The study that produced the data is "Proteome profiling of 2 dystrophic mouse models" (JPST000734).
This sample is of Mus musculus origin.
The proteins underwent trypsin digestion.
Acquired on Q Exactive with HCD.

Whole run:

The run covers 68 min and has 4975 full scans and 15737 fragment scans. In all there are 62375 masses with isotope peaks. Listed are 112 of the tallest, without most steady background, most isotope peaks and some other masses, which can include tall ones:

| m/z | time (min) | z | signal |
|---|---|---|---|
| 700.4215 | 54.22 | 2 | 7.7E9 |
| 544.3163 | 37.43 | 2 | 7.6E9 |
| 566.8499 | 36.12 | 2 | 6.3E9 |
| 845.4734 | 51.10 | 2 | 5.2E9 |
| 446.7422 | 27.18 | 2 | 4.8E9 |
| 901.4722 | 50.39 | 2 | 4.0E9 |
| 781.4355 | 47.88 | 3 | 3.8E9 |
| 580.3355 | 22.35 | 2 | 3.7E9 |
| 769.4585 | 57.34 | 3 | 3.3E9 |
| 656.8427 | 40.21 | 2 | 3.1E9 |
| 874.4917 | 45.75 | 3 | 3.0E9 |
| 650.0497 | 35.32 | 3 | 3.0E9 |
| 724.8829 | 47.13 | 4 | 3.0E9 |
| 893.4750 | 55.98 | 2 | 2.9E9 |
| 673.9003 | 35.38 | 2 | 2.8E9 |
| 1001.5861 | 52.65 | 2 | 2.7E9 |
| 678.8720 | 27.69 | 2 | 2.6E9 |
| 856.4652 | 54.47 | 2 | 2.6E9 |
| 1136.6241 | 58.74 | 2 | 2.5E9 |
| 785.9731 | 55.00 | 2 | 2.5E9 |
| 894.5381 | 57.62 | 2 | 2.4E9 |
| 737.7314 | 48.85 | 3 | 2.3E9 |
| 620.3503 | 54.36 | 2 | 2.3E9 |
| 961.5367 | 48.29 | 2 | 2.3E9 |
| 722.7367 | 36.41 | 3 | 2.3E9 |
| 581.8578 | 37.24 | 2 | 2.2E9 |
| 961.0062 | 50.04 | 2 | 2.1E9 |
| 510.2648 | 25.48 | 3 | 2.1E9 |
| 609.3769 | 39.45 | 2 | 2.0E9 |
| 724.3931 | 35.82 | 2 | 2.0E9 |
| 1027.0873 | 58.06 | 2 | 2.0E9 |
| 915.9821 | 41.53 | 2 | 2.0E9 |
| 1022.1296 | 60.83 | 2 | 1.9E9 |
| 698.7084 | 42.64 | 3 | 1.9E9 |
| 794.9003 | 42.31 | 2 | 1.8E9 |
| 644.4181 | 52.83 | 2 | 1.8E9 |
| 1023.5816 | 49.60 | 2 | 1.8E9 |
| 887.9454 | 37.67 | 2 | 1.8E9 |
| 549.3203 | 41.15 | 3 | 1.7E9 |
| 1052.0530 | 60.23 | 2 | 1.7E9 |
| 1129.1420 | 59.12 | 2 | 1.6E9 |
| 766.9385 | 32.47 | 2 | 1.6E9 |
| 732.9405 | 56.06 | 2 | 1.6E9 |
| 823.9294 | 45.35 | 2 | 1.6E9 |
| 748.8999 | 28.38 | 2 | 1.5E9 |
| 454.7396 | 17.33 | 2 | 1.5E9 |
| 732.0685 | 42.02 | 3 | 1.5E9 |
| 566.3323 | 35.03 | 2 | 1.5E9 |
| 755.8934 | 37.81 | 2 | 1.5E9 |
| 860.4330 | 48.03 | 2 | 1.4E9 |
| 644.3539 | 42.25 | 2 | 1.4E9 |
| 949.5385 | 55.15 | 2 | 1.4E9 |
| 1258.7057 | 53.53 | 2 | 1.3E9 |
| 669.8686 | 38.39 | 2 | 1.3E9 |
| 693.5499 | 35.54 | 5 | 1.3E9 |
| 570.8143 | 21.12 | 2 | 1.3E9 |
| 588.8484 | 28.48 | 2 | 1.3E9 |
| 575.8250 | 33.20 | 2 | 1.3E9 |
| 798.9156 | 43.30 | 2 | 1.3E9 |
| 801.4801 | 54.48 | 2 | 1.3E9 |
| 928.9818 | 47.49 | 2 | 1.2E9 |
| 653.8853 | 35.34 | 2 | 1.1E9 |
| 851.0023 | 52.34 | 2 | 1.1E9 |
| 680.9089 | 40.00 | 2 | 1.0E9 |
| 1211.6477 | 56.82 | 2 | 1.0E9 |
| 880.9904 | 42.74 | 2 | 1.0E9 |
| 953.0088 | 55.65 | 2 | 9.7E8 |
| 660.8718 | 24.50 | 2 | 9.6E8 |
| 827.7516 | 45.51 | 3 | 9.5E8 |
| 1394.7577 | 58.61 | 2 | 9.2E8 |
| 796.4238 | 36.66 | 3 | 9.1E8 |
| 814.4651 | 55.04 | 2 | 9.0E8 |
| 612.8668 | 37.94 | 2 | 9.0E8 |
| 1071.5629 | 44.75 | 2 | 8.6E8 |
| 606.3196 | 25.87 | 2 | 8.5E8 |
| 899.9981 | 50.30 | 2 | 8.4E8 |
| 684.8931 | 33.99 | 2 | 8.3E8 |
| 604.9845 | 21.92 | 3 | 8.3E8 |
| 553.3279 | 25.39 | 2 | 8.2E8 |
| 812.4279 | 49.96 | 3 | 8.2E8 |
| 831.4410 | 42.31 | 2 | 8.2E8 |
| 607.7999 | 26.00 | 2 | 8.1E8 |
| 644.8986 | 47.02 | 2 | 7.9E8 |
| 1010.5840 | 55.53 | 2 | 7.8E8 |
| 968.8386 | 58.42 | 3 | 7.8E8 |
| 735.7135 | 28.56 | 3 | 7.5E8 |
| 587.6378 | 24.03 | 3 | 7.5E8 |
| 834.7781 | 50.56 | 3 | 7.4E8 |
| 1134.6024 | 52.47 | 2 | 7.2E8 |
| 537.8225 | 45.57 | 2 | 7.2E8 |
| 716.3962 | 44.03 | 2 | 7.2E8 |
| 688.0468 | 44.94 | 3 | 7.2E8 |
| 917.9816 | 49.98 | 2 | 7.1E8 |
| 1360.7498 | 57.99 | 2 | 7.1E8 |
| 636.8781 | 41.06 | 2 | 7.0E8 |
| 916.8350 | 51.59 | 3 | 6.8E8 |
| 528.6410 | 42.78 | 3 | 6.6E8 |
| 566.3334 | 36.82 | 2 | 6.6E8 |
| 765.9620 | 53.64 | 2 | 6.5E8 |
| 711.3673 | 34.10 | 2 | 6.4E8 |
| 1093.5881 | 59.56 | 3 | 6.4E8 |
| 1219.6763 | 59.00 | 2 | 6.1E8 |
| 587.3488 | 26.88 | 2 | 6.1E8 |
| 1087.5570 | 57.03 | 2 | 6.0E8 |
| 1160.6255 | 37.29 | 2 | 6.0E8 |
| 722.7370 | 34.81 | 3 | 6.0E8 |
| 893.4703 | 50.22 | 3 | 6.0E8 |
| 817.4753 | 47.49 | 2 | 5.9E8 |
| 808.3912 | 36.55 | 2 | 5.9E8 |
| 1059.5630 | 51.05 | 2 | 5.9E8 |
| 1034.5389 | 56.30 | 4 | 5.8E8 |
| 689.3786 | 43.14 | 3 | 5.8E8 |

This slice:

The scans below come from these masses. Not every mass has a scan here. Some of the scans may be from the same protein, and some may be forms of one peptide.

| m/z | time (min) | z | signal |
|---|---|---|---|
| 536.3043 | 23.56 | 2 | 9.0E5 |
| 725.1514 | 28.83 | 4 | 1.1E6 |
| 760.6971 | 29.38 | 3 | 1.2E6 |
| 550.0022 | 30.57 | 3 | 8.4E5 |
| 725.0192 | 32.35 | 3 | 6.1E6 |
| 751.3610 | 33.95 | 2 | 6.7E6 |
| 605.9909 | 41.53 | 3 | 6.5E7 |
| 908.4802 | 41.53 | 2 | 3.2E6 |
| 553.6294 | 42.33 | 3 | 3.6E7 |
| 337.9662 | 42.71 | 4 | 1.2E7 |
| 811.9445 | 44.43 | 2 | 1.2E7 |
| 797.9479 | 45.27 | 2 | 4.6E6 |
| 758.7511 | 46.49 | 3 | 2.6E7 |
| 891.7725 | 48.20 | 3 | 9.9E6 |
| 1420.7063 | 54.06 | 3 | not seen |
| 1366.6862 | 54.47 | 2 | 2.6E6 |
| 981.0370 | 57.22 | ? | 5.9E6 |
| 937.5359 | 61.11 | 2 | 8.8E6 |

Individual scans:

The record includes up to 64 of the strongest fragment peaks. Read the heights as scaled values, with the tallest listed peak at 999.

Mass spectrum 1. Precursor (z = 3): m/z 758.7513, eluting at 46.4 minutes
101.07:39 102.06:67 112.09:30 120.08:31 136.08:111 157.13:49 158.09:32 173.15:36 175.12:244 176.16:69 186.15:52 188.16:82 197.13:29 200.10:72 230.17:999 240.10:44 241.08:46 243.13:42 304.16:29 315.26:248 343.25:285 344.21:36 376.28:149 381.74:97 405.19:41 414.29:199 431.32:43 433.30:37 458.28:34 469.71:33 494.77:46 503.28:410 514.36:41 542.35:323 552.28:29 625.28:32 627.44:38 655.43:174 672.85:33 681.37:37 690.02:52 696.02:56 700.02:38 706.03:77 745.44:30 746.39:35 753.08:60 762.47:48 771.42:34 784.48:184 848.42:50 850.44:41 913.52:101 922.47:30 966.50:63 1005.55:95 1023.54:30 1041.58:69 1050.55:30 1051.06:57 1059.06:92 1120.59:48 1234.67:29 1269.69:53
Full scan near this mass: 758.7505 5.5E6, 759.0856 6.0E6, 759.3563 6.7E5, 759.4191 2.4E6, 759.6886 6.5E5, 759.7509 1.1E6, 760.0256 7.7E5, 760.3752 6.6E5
Match: (+229.16)-IAQLEEQLDNETK(+229.16)ER - 0.99
Ion assignments:
mz,ion
101.07,Imm-Q
102.06,Imm-E
112.09,Imm-R-NH3
158.09,y1-NH3+
175.12,y1+
200.10,internal-AQ
230.17,tag ion
243.13,internal-LE
304.16,y2+
315.26,a1+
343.25,b1+
381.74,y4++
414.29,b2+
494.77,y6-NH3++
503.28,y6++
514.36,a3+
542.35,b3+
552.28,y7-NH3++
627.44,a4+
655.43,b4+
672.85,y9-NH3++
681.37,y9++
745.44,y4-NH3+
753.08,prec-NH3+++
762.47,y4+
784.48,b5+
913.52,b6+
922.47,y13-NH3++
966.50,y14++
1005.55,y6+
1041.58,b7+
1120.59,y7+
1269.69,b9+

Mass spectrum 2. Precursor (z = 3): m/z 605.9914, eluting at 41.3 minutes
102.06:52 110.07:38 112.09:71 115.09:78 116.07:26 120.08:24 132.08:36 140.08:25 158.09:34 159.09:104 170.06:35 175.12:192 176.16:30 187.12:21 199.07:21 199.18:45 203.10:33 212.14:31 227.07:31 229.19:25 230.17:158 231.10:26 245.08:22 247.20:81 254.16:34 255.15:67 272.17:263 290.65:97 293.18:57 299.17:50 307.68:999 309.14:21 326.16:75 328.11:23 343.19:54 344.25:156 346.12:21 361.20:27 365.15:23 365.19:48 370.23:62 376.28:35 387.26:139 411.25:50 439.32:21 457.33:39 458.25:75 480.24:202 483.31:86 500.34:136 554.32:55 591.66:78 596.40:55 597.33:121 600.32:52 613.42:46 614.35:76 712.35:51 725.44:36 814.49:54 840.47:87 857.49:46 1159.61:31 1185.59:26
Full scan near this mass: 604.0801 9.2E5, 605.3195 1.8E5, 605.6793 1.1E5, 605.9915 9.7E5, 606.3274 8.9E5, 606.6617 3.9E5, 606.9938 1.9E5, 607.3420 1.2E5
Match: (+229.16)-R(+0.98)LIEDTEDWRPR - 0.90
Ion assignments:
mz,ion
102.06,Imm-E
112.09,Imm-R-NH3
158.09,y1-NH3+
159.09,Imm-W
175.12,y1+
203.10,internal-TE-CO
227.07,internal-ED-H2O
230.17,tag ion
231.10,internal-TE
245.08,internal-ED
254.16,y2-H2O+
255.15,y2-NH3+
272.17,y2+
299.17,y4-NH3++
307.68,y4++
328.11,internal-EDT-H2O
343.19,internal-WR
346.12,internal-EDT
365.19,y5++
387.26,b1+
411.25,y3-NH3+
480.24,y7++
483.31,b2-NH3+
500.34,b2+
596.40,b3-NH3+
597.33,y4-NH3+
600.32,prec-NH3+++
613.42,b3+
614.35,y4+
712.35,y5-NH3+
725.44,b4-NH3+
840.47,b5-NH3+
857.49,b5+
1185.59,b8-NH3+

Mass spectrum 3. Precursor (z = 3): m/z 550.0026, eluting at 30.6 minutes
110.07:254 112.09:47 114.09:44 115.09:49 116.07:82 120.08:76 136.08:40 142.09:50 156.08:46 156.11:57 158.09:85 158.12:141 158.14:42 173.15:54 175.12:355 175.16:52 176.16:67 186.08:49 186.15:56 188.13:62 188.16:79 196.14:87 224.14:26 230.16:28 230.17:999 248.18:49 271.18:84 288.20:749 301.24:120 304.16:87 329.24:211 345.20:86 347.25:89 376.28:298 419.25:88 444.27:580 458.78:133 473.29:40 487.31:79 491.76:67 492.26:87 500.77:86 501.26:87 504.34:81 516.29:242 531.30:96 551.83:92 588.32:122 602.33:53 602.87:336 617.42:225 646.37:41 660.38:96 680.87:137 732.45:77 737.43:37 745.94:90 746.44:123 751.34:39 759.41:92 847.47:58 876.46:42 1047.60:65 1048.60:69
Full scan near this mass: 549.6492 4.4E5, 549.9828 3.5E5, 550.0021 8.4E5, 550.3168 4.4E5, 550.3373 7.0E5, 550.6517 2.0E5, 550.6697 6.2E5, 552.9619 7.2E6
Match: (+229.16)-VN(+0.98)K(+229.16)DDIQK(+229.16) - 0.99
Ion assignments:
mz,ion
230.17,tag ion
301.24,a1+
329.24,b1+
376.28,y1+
444.27,b2+
458.78,b4++
487.31,y2-NH3+
504.34,y2+
516.29,b5++
588.32,internal-N(+0.98)K(+229.16)D
602.87,y6++
617.42,y3+
660.38,y7++
732.45,y4+
847.47,y5+

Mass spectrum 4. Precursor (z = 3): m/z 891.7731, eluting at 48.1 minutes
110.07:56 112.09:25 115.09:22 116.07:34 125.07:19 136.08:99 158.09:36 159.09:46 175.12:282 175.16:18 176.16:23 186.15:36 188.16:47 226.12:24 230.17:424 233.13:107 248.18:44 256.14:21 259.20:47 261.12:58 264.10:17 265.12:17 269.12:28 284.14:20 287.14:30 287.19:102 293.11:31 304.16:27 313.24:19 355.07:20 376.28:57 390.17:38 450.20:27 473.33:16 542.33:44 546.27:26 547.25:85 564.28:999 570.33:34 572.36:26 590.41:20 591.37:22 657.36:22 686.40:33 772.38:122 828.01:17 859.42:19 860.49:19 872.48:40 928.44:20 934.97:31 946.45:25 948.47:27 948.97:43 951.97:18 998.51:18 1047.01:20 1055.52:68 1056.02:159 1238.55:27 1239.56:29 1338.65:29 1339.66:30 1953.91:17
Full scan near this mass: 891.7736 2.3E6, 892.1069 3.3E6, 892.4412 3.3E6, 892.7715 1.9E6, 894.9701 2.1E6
Match: (+229.16)-GPWSDSSYEWNK(+229.16)VDPYER - 0.99
Ion assignments:
mz,ion
112.09,Imm-R-NH3
136.08,Imm-Y
158.09,y1-NH3+
159.09,Imm-W
175.12,y1+
230.17,tag ion
233.13,internal-PY-CO
256.14,internal-PW-CO
259.20,a1+
261.12,internal-PY
265.12,internal-YE-CO
284.14,internal-PW
287.14,y2-NH3+
287.19,b1+
293.11,internal-YE
304.16,y2+
390.17,internal-PYE
450.20,y3-NH3+
542.33,a3+
546.27,y4-H2O+
547.25,y4-NH3+
564.28,y4+
570.33,b3+
572.36,internal-K(+229.16)VD
657.36,b4+
686.40,internal-NK(+229.16)VD
772.38,b5+
859.42,b6+
928.44,b7-H2O+
946.45,b7+
948.47,b12++
948.97,b12++ isotope
1047.01,b14-NH3++
1055.52,b14++
1056.02,b14++ isotope
1238.55,b9+
1239.56,b9+ isotope

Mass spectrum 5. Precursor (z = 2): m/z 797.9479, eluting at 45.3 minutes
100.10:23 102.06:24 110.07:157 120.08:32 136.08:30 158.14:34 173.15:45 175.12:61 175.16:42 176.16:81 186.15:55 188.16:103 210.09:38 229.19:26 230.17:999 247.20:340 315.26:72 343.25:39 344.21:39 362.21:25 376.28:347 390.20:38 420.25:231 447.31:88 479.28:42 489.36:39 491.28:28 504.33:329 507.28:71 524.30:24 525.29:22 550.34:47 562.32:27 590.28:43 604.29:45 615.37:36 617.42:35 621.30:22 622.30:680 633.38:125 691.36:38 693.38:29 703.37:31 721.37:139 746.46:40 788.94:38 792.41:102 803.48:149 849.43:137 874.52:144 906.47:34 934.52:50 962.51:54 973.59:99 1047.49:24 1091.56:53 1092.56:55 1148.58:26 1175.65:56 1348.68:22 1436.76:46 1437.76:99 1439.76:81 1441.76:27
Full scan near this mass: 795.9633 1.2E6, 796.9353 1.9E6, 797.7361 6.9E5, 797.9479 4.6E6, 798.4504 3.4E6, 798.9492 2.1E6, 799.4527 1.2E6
Match: (+229.16)-W(+3.99)SDVAGLEGAK(+229.16) - 0.90
Ion assignments:
mz,ion
102.06,Imm-E
230.17,tag ion
376.28,y1+
420.25,b1+
447.31,y2+
479.28,a2+
504.33,y3+
507.28,b2+
604.29,b3-H2O+
615.37,y4-H2O+
622.30,b3+
633.38,y4+
693.38,a4+
703.37,b4-H2O+
721.37,b4+
746.46,y5+
788.94,prec-H2O++
792.41,b5+
803.48,y6+
849.43,b6+
874.52,y7+
934.52,a7+
962.51,b7+
973.59,y8+
1091.56,b8+
1092.56,b8+ isotope
1148.58,b9+
1175.65,y10+

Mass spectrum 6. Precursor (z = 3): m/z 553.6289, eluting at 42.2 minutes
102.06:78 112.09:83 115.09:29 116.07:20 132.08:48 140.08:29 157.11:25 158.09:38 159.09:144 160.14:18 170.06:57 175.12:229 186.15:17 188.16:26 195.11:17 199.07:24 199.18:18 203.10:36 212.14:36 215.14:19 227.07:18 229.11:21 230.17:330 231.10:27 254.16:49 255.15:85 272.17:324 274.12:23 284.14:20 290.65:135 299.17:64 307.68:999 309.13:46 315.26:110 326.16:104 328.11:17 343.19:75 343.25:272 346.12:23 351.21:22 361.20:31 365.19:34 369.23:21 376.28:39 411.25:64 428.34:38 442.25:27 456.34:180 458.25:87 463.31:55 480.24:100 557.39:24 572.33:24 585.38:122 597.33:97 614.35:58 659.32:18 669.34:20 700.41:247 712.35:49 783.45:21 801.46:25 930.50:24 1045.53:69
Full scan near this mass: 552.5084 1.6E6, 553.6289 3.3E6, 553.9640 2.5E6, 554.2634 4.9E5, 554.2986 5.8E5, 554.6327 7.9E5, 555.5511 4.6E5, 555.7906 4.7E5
Against scan 2, this peptide measures about 157.09 Da lighter. Recurring here: that scan's y1+, y2+, y4+, y4++, y5++ and y7++. Moved by the same mass: that scan's b2+ to 343.25 (b1+ here), b3+ to 456.34 (b2+ here), b5+ to 700.41 (b4+ here).
Match: (+229.16)-LIEDTEDWRPR - 0.99
Ion assignments:
mz,ion
102.06,Imm-E
112.09,Imm-R-NH3
157.11,y1-H2O+
158.09,y1-NH3+
159.09,Imm-W
175.12,y1+
203.10,internal-TE-CO
230.17,tag ion
231.10,internal-TE
254.16,y2-H2O+
255.15,y2-NH3+
272.17,y2+
299.17,y4-NH3++
307.68,y4++
315.26,a1+
328.11,internal-EDT-H2O
343.19,internal-WR
343.25,b1+
346.12,internal-EDT
365.19,y5++
411.25,y3-NH3+
428.34,a2+
456.34,b2+
480.24,y7++
557.39,a3+
585.38,b3+
597.33,y4-NH3+
614.35,y4+
700.41,b4+
712.35,y5-NH3+
783.45,b5-H2O+
801.46,b5+
930.50,b6+
1045.53,b7+

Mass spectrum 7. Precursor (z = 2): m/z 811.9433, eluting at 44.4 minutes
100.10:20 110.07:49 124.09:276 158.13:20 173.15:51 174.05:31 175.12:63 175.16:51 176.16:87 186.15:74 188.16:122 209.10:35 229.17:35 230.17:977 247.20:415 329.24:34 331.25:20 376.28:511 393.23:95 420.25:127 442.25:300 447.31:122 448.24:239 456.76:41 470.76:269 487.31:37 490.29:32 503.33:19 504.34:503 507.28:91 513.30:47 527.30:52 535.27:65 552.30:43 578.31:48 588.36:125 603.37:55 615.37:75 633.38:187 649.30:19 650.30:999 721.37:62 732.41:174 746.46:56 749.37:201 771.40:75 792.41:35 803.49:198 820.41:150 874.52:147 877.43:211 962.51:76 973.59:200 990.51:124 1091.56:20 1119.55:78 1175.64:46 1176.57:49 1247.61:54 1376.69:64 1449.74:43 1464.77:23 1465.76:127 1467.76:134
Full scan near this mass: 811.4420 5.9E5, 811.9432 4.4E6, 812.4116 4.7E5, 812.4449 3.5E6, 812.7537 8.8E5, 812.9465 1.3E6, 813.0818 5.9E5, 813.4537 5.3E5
Compared with scan 5, this peptide measures about 27.99 Da heavier. Shared peaks include scan 5's y2+, y3+, y4+, y5+, y6+, y7+, y8+ and y10+. Moved by the same mass: scan 5's b1+ to 448.24, b2+ to 535.27, b3+ to 650.30, b4+ to 749.37, b5+ to 820.41.
Match: (+229.16)-W(+31.99)SDVAGLEGAK(+229.16) - 0.90
Ion assignments:
mz,ion
230.17,tag ion
376.28,y1+
420.25,a1+
447.31,y2+
448.24,b1+
487.31,y3-NH3+
504.34,y3+
507.28,a2+
535.27,b2+
615.37,y4-H2O+
633.38,y4+
650.30,b3+
721.37,a4+
746.46,y5+
749.37,b4+
792.41,a5+
803.49,y6+
820.41,b5+
874.52,y7+
877.43,b6+
962.51,a7+
973.59,y8+
990.51,b7+
1091.56,a8+
1119.55,b8+
1175.64,y10+
1176.57,b9+
1247.61,b10+

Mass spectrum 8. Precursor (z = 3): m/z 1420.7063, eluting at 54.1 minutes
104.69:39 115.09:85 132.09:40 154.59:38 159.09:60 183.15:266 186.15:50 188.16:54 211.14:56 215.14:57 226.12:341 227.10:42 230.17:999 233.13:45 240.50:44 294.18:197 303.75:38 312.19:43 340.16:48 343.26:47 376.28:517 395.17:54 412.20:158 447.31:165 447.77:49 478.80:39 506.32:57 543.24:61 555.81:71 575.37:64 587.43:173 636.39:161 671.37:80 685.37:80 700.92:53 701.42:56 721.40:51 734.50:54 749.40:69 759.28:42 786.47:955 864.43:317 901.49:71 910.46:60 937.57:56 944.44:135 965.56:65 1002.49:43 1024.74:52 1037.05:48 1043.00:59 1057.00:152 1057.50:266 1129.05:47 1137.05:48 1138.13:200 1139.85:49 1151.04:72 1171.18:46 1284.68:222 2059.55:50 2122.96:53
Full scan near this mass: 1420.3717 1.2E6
Match: (+229.16)-K(+229.16)FC(+57.02)ASGPYGGEDC(+57.02)PQWMVPITISTSEDPNQAK(+229.16) isolated at M+2 - 0.90
Ion assignments:
mz,ion
159.09,Imm-W
230.17,tag ion
294.18,internal-PIT-H2O
312.19,internal-PIT
340.16,internal-PNQ
376.28,y1+
412.20,internal-PQW
447.31,y2+
447.77,b3++
543.24,internal-PQWM
575.37,y3+
587.43,b1+
685.37,b8++
734.50,b2+
786.47,y5+
864.43,b12++
901.49,y6+
937.57,a4+
944.44,b13++
965.56,b4+
1057.00,b15++
1057.50,b15++ isotope

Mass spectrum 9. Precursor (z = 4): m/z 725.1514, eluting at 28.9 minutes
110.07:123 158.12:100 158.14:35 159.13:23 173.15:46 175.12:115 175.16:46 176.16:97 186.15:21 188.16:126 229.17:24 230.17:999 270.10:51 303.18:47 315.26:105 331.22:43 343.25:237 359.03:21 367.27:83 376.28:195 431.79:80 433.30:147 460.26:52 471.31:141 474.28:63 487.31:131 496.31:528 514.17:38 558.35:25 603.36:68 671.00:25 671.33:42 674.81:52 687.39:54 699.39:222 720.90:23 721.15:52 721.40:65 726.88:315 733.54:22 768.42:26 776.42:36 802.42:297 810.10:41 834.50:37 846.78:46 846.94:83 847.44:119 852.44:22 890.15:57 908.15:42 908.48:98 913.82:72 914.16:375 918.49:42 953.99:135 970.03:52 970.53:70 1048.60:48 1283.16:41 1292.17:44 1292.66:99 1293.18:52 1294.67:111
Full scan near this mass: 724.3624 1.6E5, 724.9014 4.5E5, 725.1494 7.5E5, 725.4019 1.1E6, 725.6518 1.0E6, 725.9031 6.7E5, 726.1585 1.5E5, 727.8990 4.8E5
Match: (+229.16)-LQSEDSTK(+229.16)SEEVDEEK(+229.16)K(+229.16) - 0.99
Ion assignments:
mz,ion
230.17,tag ion
315.26,a1+
343.25,b1+
367.27,y2++
376.28,y1+
431.79,y3++
471.31,b2+
487.31,y4-H2O++
496.31,y4++
558.35,b3+
603.36,y6++
687.39,b4+
699.39,y12+++
720.90,prec-NH3++++
721.15,prec-NH3++++ isotope
721.40,prec-NH3++++ 2nd isotope
733.54,y2+
802.42,b5+
846.94,b11++
847.44,b11++ isotope
852.44,y16+++
953.99,b13++
1048.60,y12++

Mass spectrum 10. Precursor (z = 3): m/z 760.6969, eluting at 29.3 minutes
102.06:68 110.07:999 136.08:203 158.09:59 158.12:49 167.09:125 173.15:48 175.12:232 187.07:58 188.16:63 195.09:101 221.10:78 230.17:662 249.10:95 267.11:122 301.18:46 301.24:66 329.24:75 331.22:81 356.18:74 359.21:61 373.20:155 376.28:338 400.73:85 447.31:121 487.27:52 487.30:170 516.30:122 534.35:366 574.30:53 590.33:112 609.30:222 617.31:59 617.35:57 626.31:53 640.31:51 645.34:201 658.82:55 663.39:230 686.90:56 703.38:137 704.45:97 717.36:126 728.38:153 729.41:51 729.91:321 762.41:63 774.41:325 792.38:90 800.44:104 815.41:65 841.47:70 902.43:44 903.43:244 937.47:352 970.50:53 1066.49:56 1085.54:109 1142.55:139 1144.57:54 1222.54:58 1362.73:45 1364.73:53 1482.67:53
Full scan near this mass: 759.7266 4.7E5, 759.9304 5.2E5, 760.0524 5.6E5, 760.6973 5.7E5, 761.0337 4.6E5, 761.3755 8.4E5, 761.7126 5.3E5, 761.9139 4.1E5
Match: (+229.16)-TGQEM(+15.99)IEDGHYASEAVAAR - 0.99
Ion assignments:
mz,ion
102.06,Imm-E
110.07,Imm-H
136.08,Imm-Y
158.09,y1-NH3+
175.12,y1+
230.17,tag ion
331.22,b1+
487.30,y5+
516.30,b3+
617.35,a4+
645.34,b4+
703.38,y7+
728.38,b5-CH4SO+
774.41,y8+
792.38,b5+
841.47,b6-CH4SO+
937.47,y9+
970.50,b7-CH4SO+
1085.54,b8-CH4SO+
1142.55,b9-CH4SO+

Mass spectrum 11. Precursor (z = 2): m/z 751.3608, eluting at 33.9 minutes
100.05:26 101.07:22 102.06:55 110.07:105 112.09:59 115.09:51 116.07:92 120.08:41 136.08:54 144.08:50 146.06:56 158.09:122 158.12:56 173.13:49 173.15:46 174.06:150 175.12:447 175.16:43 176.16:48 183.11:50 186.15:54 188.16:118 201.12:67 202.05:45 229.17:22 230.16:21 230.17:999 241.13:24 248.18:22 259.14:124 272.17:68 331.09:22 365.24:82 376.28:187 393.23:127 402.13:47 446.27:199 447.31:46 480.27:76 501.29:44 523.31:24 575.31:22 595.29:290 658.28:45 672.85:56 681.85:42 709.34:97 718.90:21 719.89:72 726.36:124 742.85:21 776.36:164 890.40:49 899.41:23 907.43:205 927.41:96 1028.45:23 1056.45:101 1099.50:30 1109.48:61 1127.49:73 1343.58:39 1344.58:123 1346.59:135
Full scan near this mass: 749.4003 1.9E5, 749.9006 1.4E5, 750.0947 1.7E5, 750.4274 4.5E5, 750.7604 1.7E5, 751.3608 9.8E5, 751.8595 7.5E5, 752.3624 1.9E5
Match: (+229.16)-YSDNW(+31.99)EAVTR - 0.90
Ion assignments:
mz,ion
102.06,Imm-E
112.09,Imm-R-NH3
136.08,Imm-Y
158.09,y1-NH3+
173.13,internal-VT-CO
175.12,y1+
183.11,internal-VT-H2O
201.12,internal-VT
230.17,tag ion
259.14,y2-NH3+
365.24,a1+
393.23,b1+
446.27,y4+
480.27,b2+
575.31,y5+
595.29,b3+
709.34,b4+
742.85,prec-NH3++
776.36,y6-NH3+
890.40,y7-NH3+
899.41,a5+
907.43,y7+
927.41,b5+
1028.45,a6+
1056.45,b6+
1099.50,a7+
1109.48,y9+
1127.49,b7+

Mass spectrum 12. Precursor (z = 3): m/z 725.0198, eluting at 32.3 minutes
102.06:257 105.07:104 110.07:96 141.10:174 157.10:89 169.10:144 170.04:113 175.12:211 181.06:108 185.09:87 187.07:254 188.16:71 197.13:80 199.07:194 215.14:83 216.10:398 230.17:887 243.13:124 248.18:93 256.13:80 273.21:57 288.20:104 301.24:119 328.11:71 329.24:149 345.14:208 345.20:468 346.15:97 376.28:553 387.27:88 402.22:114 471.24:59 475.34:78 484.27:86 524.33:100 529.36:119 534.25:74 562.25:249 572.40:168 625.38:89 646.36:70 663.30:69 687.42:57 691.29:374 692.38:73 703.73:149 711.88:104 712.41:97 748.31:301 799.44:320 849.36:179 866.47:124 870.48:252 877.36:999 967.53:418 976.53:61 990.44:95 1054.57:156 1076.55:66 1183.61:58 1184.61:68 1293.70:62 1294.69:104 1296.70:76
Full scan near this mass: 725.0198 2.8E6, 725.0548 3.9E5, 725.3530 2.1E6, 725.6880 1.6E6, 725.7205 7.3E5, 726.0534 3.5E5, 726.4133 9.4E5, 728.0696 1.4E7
Match: (+229.16)-N(+0.98)GC(+57.02)EGEIESPASSTHVLR - 0.99
Ion assignments:
mz,ion
102.06,Imm-E
110.07,Imm-H
141.10,internal-PA-CO
157.10,internal-SP-CO
169.10,internal-PA
175.12,y1+
185.09,internal-SP
187.07,internal-EG
215.14,internal-EI-CO
230.17,tag ion
243.13,internal-EI
256.13,internal-SPA
288.20,y2+
345.20,b1+
387.27,y3+
402.22,b2+
484.27,y9++
524.33,y4+
534.25,a3+
562.25,b3+
625.38,y5+
663.30,a4+
691.29,b4+
712.41,y6+
748.31,b5+
799.44,y7+
849.36,a6+
870.48,y8+
877.36,b6+
967.53,y9+
990.44,b7+
1054.57,y10+
1183.61,y11+
1184.61,y11+ isotope
1296.70,y12+

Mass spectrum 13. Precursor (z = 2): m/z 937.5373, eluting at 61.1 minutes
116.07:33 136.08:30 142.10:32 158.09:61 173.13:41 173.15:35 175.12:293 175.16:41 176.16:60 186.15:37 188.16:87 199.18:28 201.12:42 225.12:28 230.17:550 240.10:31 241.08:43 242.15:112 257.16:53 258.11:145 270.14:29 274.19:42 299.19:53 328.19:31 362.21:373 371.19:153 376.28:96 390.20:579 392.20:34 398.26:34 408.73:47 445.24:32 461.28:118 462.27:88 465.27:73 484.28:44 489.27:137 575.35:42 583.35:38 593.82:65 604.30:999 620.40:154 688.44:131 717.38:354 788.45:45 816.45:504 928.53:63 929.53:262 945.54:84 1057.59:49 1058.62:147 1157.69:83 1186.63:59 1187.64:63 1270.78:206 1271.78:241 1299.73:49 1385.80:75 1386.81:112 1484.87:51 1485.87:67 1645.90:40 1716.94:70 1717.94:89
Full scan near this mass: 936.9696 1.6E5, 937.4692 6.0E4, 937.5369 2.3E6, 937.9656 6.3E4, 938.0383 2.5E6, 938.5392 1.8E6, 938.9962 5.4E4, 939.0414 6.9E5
Match: (+229.16)-C(+57.02)VDLVIQELISTVR - 0.99
Ion assignments:
mz,ion
158.09,y1-NH3+
173.13,internal-IS-CO
175.12,y1+
201.12,internal-IS
230.17,tag ion
240.10,internal-QE-H2O
242.15,internal-IQ
257.16,y2-NH3+
258.11,internal-QE
274.19,y2+
328.19,internal-VDL
362.21,a1+
371.19,internal-IQE
390.20,b1+
445.24,y4-NH3+
461.28,a2+
462.27,y4+
484.28,internal-IQEL
489.27,b2+
575.35,y5+
604.30,b3+
688.44,y6+
717.38,b4+
788.45,a5+
816.45,b5+
928.53,prec-H2O++
929.53,b6+
945.54,y8+
1057.59,b7+
1058.62,y9+
1157.69,y10+
1186.63,b8+
1187.64,b8+ isotope
1270.78,y11+
1271.78,y11+ isotope
1299.73,b9+
1385.80,y12+
1386.81,y12+ isotope
1484.87,y13+
1485.87,y13+ isotope

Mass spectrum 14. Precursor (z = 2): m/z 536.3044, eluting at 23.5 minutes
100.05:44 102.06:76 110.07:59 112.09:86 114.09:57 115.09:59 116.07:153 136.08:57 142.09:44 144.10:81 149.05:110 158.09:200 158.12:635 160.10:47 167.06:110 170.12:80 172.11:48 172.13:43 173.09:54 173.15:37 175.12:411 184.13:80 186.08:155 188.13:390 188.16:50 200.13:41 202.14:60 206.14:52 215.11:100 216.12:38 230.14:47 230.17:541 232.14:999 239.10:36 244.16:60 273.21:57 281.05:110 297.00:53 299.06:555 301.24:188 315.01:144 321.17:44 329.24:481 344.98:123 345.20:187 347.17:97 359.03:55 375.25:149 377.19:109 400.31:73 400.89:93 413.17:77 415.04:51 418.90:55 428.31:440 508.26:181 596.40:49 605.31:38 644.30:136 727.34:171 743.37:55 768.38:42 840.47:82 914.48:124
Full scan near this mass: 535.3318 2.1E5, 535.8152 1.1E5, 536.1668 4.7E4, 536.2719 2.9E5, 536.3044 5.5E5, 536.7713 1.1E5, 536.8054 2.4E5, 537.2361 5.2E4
Match: (+229.16)-VVPAEDGR - 0.99
Ion assignments:
mz,ion
102.06,Imm-E
112.09,Imm-R-NH3
158.09,y1-NH3+
175.12,y1+
215.11,y2-NH3+
230.17,tag ion
232.14,y2+
301.24,a1+
329.24,b1+
347.17,y3+
400.31,a2+
413.17,internal-PAED
428.31,b2+
596.40,b4+
644.30,y6+
743.37,y7+
840.47,b6+

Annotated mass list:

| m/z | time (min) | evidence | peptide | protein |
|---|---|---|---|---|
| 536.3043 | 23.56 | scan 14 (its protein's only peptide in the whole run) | (+229.16)-VVPAEDGR | Rab3d (rests on one peptide) |
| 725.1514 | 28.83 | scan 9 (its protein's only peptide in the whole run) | (+229.16)-LQSEDSTK(+229.16)SEEVDEEK(+229.16)K(+229.16) | Baz1b (rests on one peptide) |
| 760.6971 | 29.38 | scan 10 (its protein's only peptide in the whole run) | (+229.16)-TGQEM(+15.99)IEDGHYASEAVAAR | Spta1 (rests on one peptide) |
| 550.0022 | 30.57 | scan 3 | (+229.16)-VN(+0.98)K(+229.16)DDIQK(+229.16) | Myh9 (or a close relative) |
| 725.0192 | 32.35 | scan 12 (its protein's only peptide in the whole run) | (+229.16)-N(+0.98)GC(+57.02)EGEIESPASSTHVLR | Itgb5 (rests on one peptide) |
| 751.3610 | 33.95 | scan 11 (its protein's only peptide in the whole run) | (+229.16)-YSDNW(+31.99)EAVTR | Igf2r (rests on one peptide) |
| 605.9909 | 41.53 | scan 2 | (+229.16)-R(+0.98)LIEDTEDWRPR | Pdlim5 |
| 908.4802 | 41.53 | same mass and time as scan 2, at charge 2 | (+229.16)-R(+0.98)LIEDTEDWRPR | Pdlim5 |
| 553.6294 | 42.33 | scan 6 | (+229.16)-LIEDTEDWRPR | Pdlim5 |
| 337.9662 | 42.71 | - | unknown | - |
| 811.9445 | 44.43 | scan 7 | (+229.16)-W(+31.99)SDVAGLEGAK(+229.16) | Vps4b |
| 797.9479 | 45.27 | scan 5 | (+229.16)-W(+3.99)SDVAGLEGAK(+229.16) | Vps4b |
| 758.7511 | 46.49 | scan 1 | (+229.16)-IAQLEEQLDNETK(+229.16)ER | Myh9 |
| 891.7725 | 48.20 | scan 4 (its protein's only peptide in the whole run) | (+229.16)-GPWSDSSYEWNK(+229.16)VDPYER | Capn1 (rests on one peptide) |
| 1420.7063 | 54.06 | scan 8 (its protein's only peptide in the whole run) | (+229.16)-K(+229.16)FC(+57.02)ASGPYGGEDC(+57.02)PQWMVPITISTSEDPNQAK(+229.16) isolated at M+2 | Npepps (rests on one peptide) |
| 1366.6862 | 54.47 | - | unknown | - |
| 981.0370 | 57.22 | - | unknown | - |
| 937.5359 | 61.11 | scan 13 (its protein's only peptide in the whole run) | (+229.16)-C(+57.02)VDLVIQELISTVR | Dnm2 (rests on one peptide) |

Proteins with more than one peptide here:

- Scans 1 and 3: 2 peptides of Myosin-9 (Myh9, Q8VDD5). These scans cover residues 67-74 and 1816-1830 of its 1960 residues. 1 of the peptides could also come from a close relative.
- Scans 2 and 6: 2 peptides of PDZ and LIM domain protein 5 (Pdlim5, Q8CI51). These scans cover residues 263-274 of its 591 residues.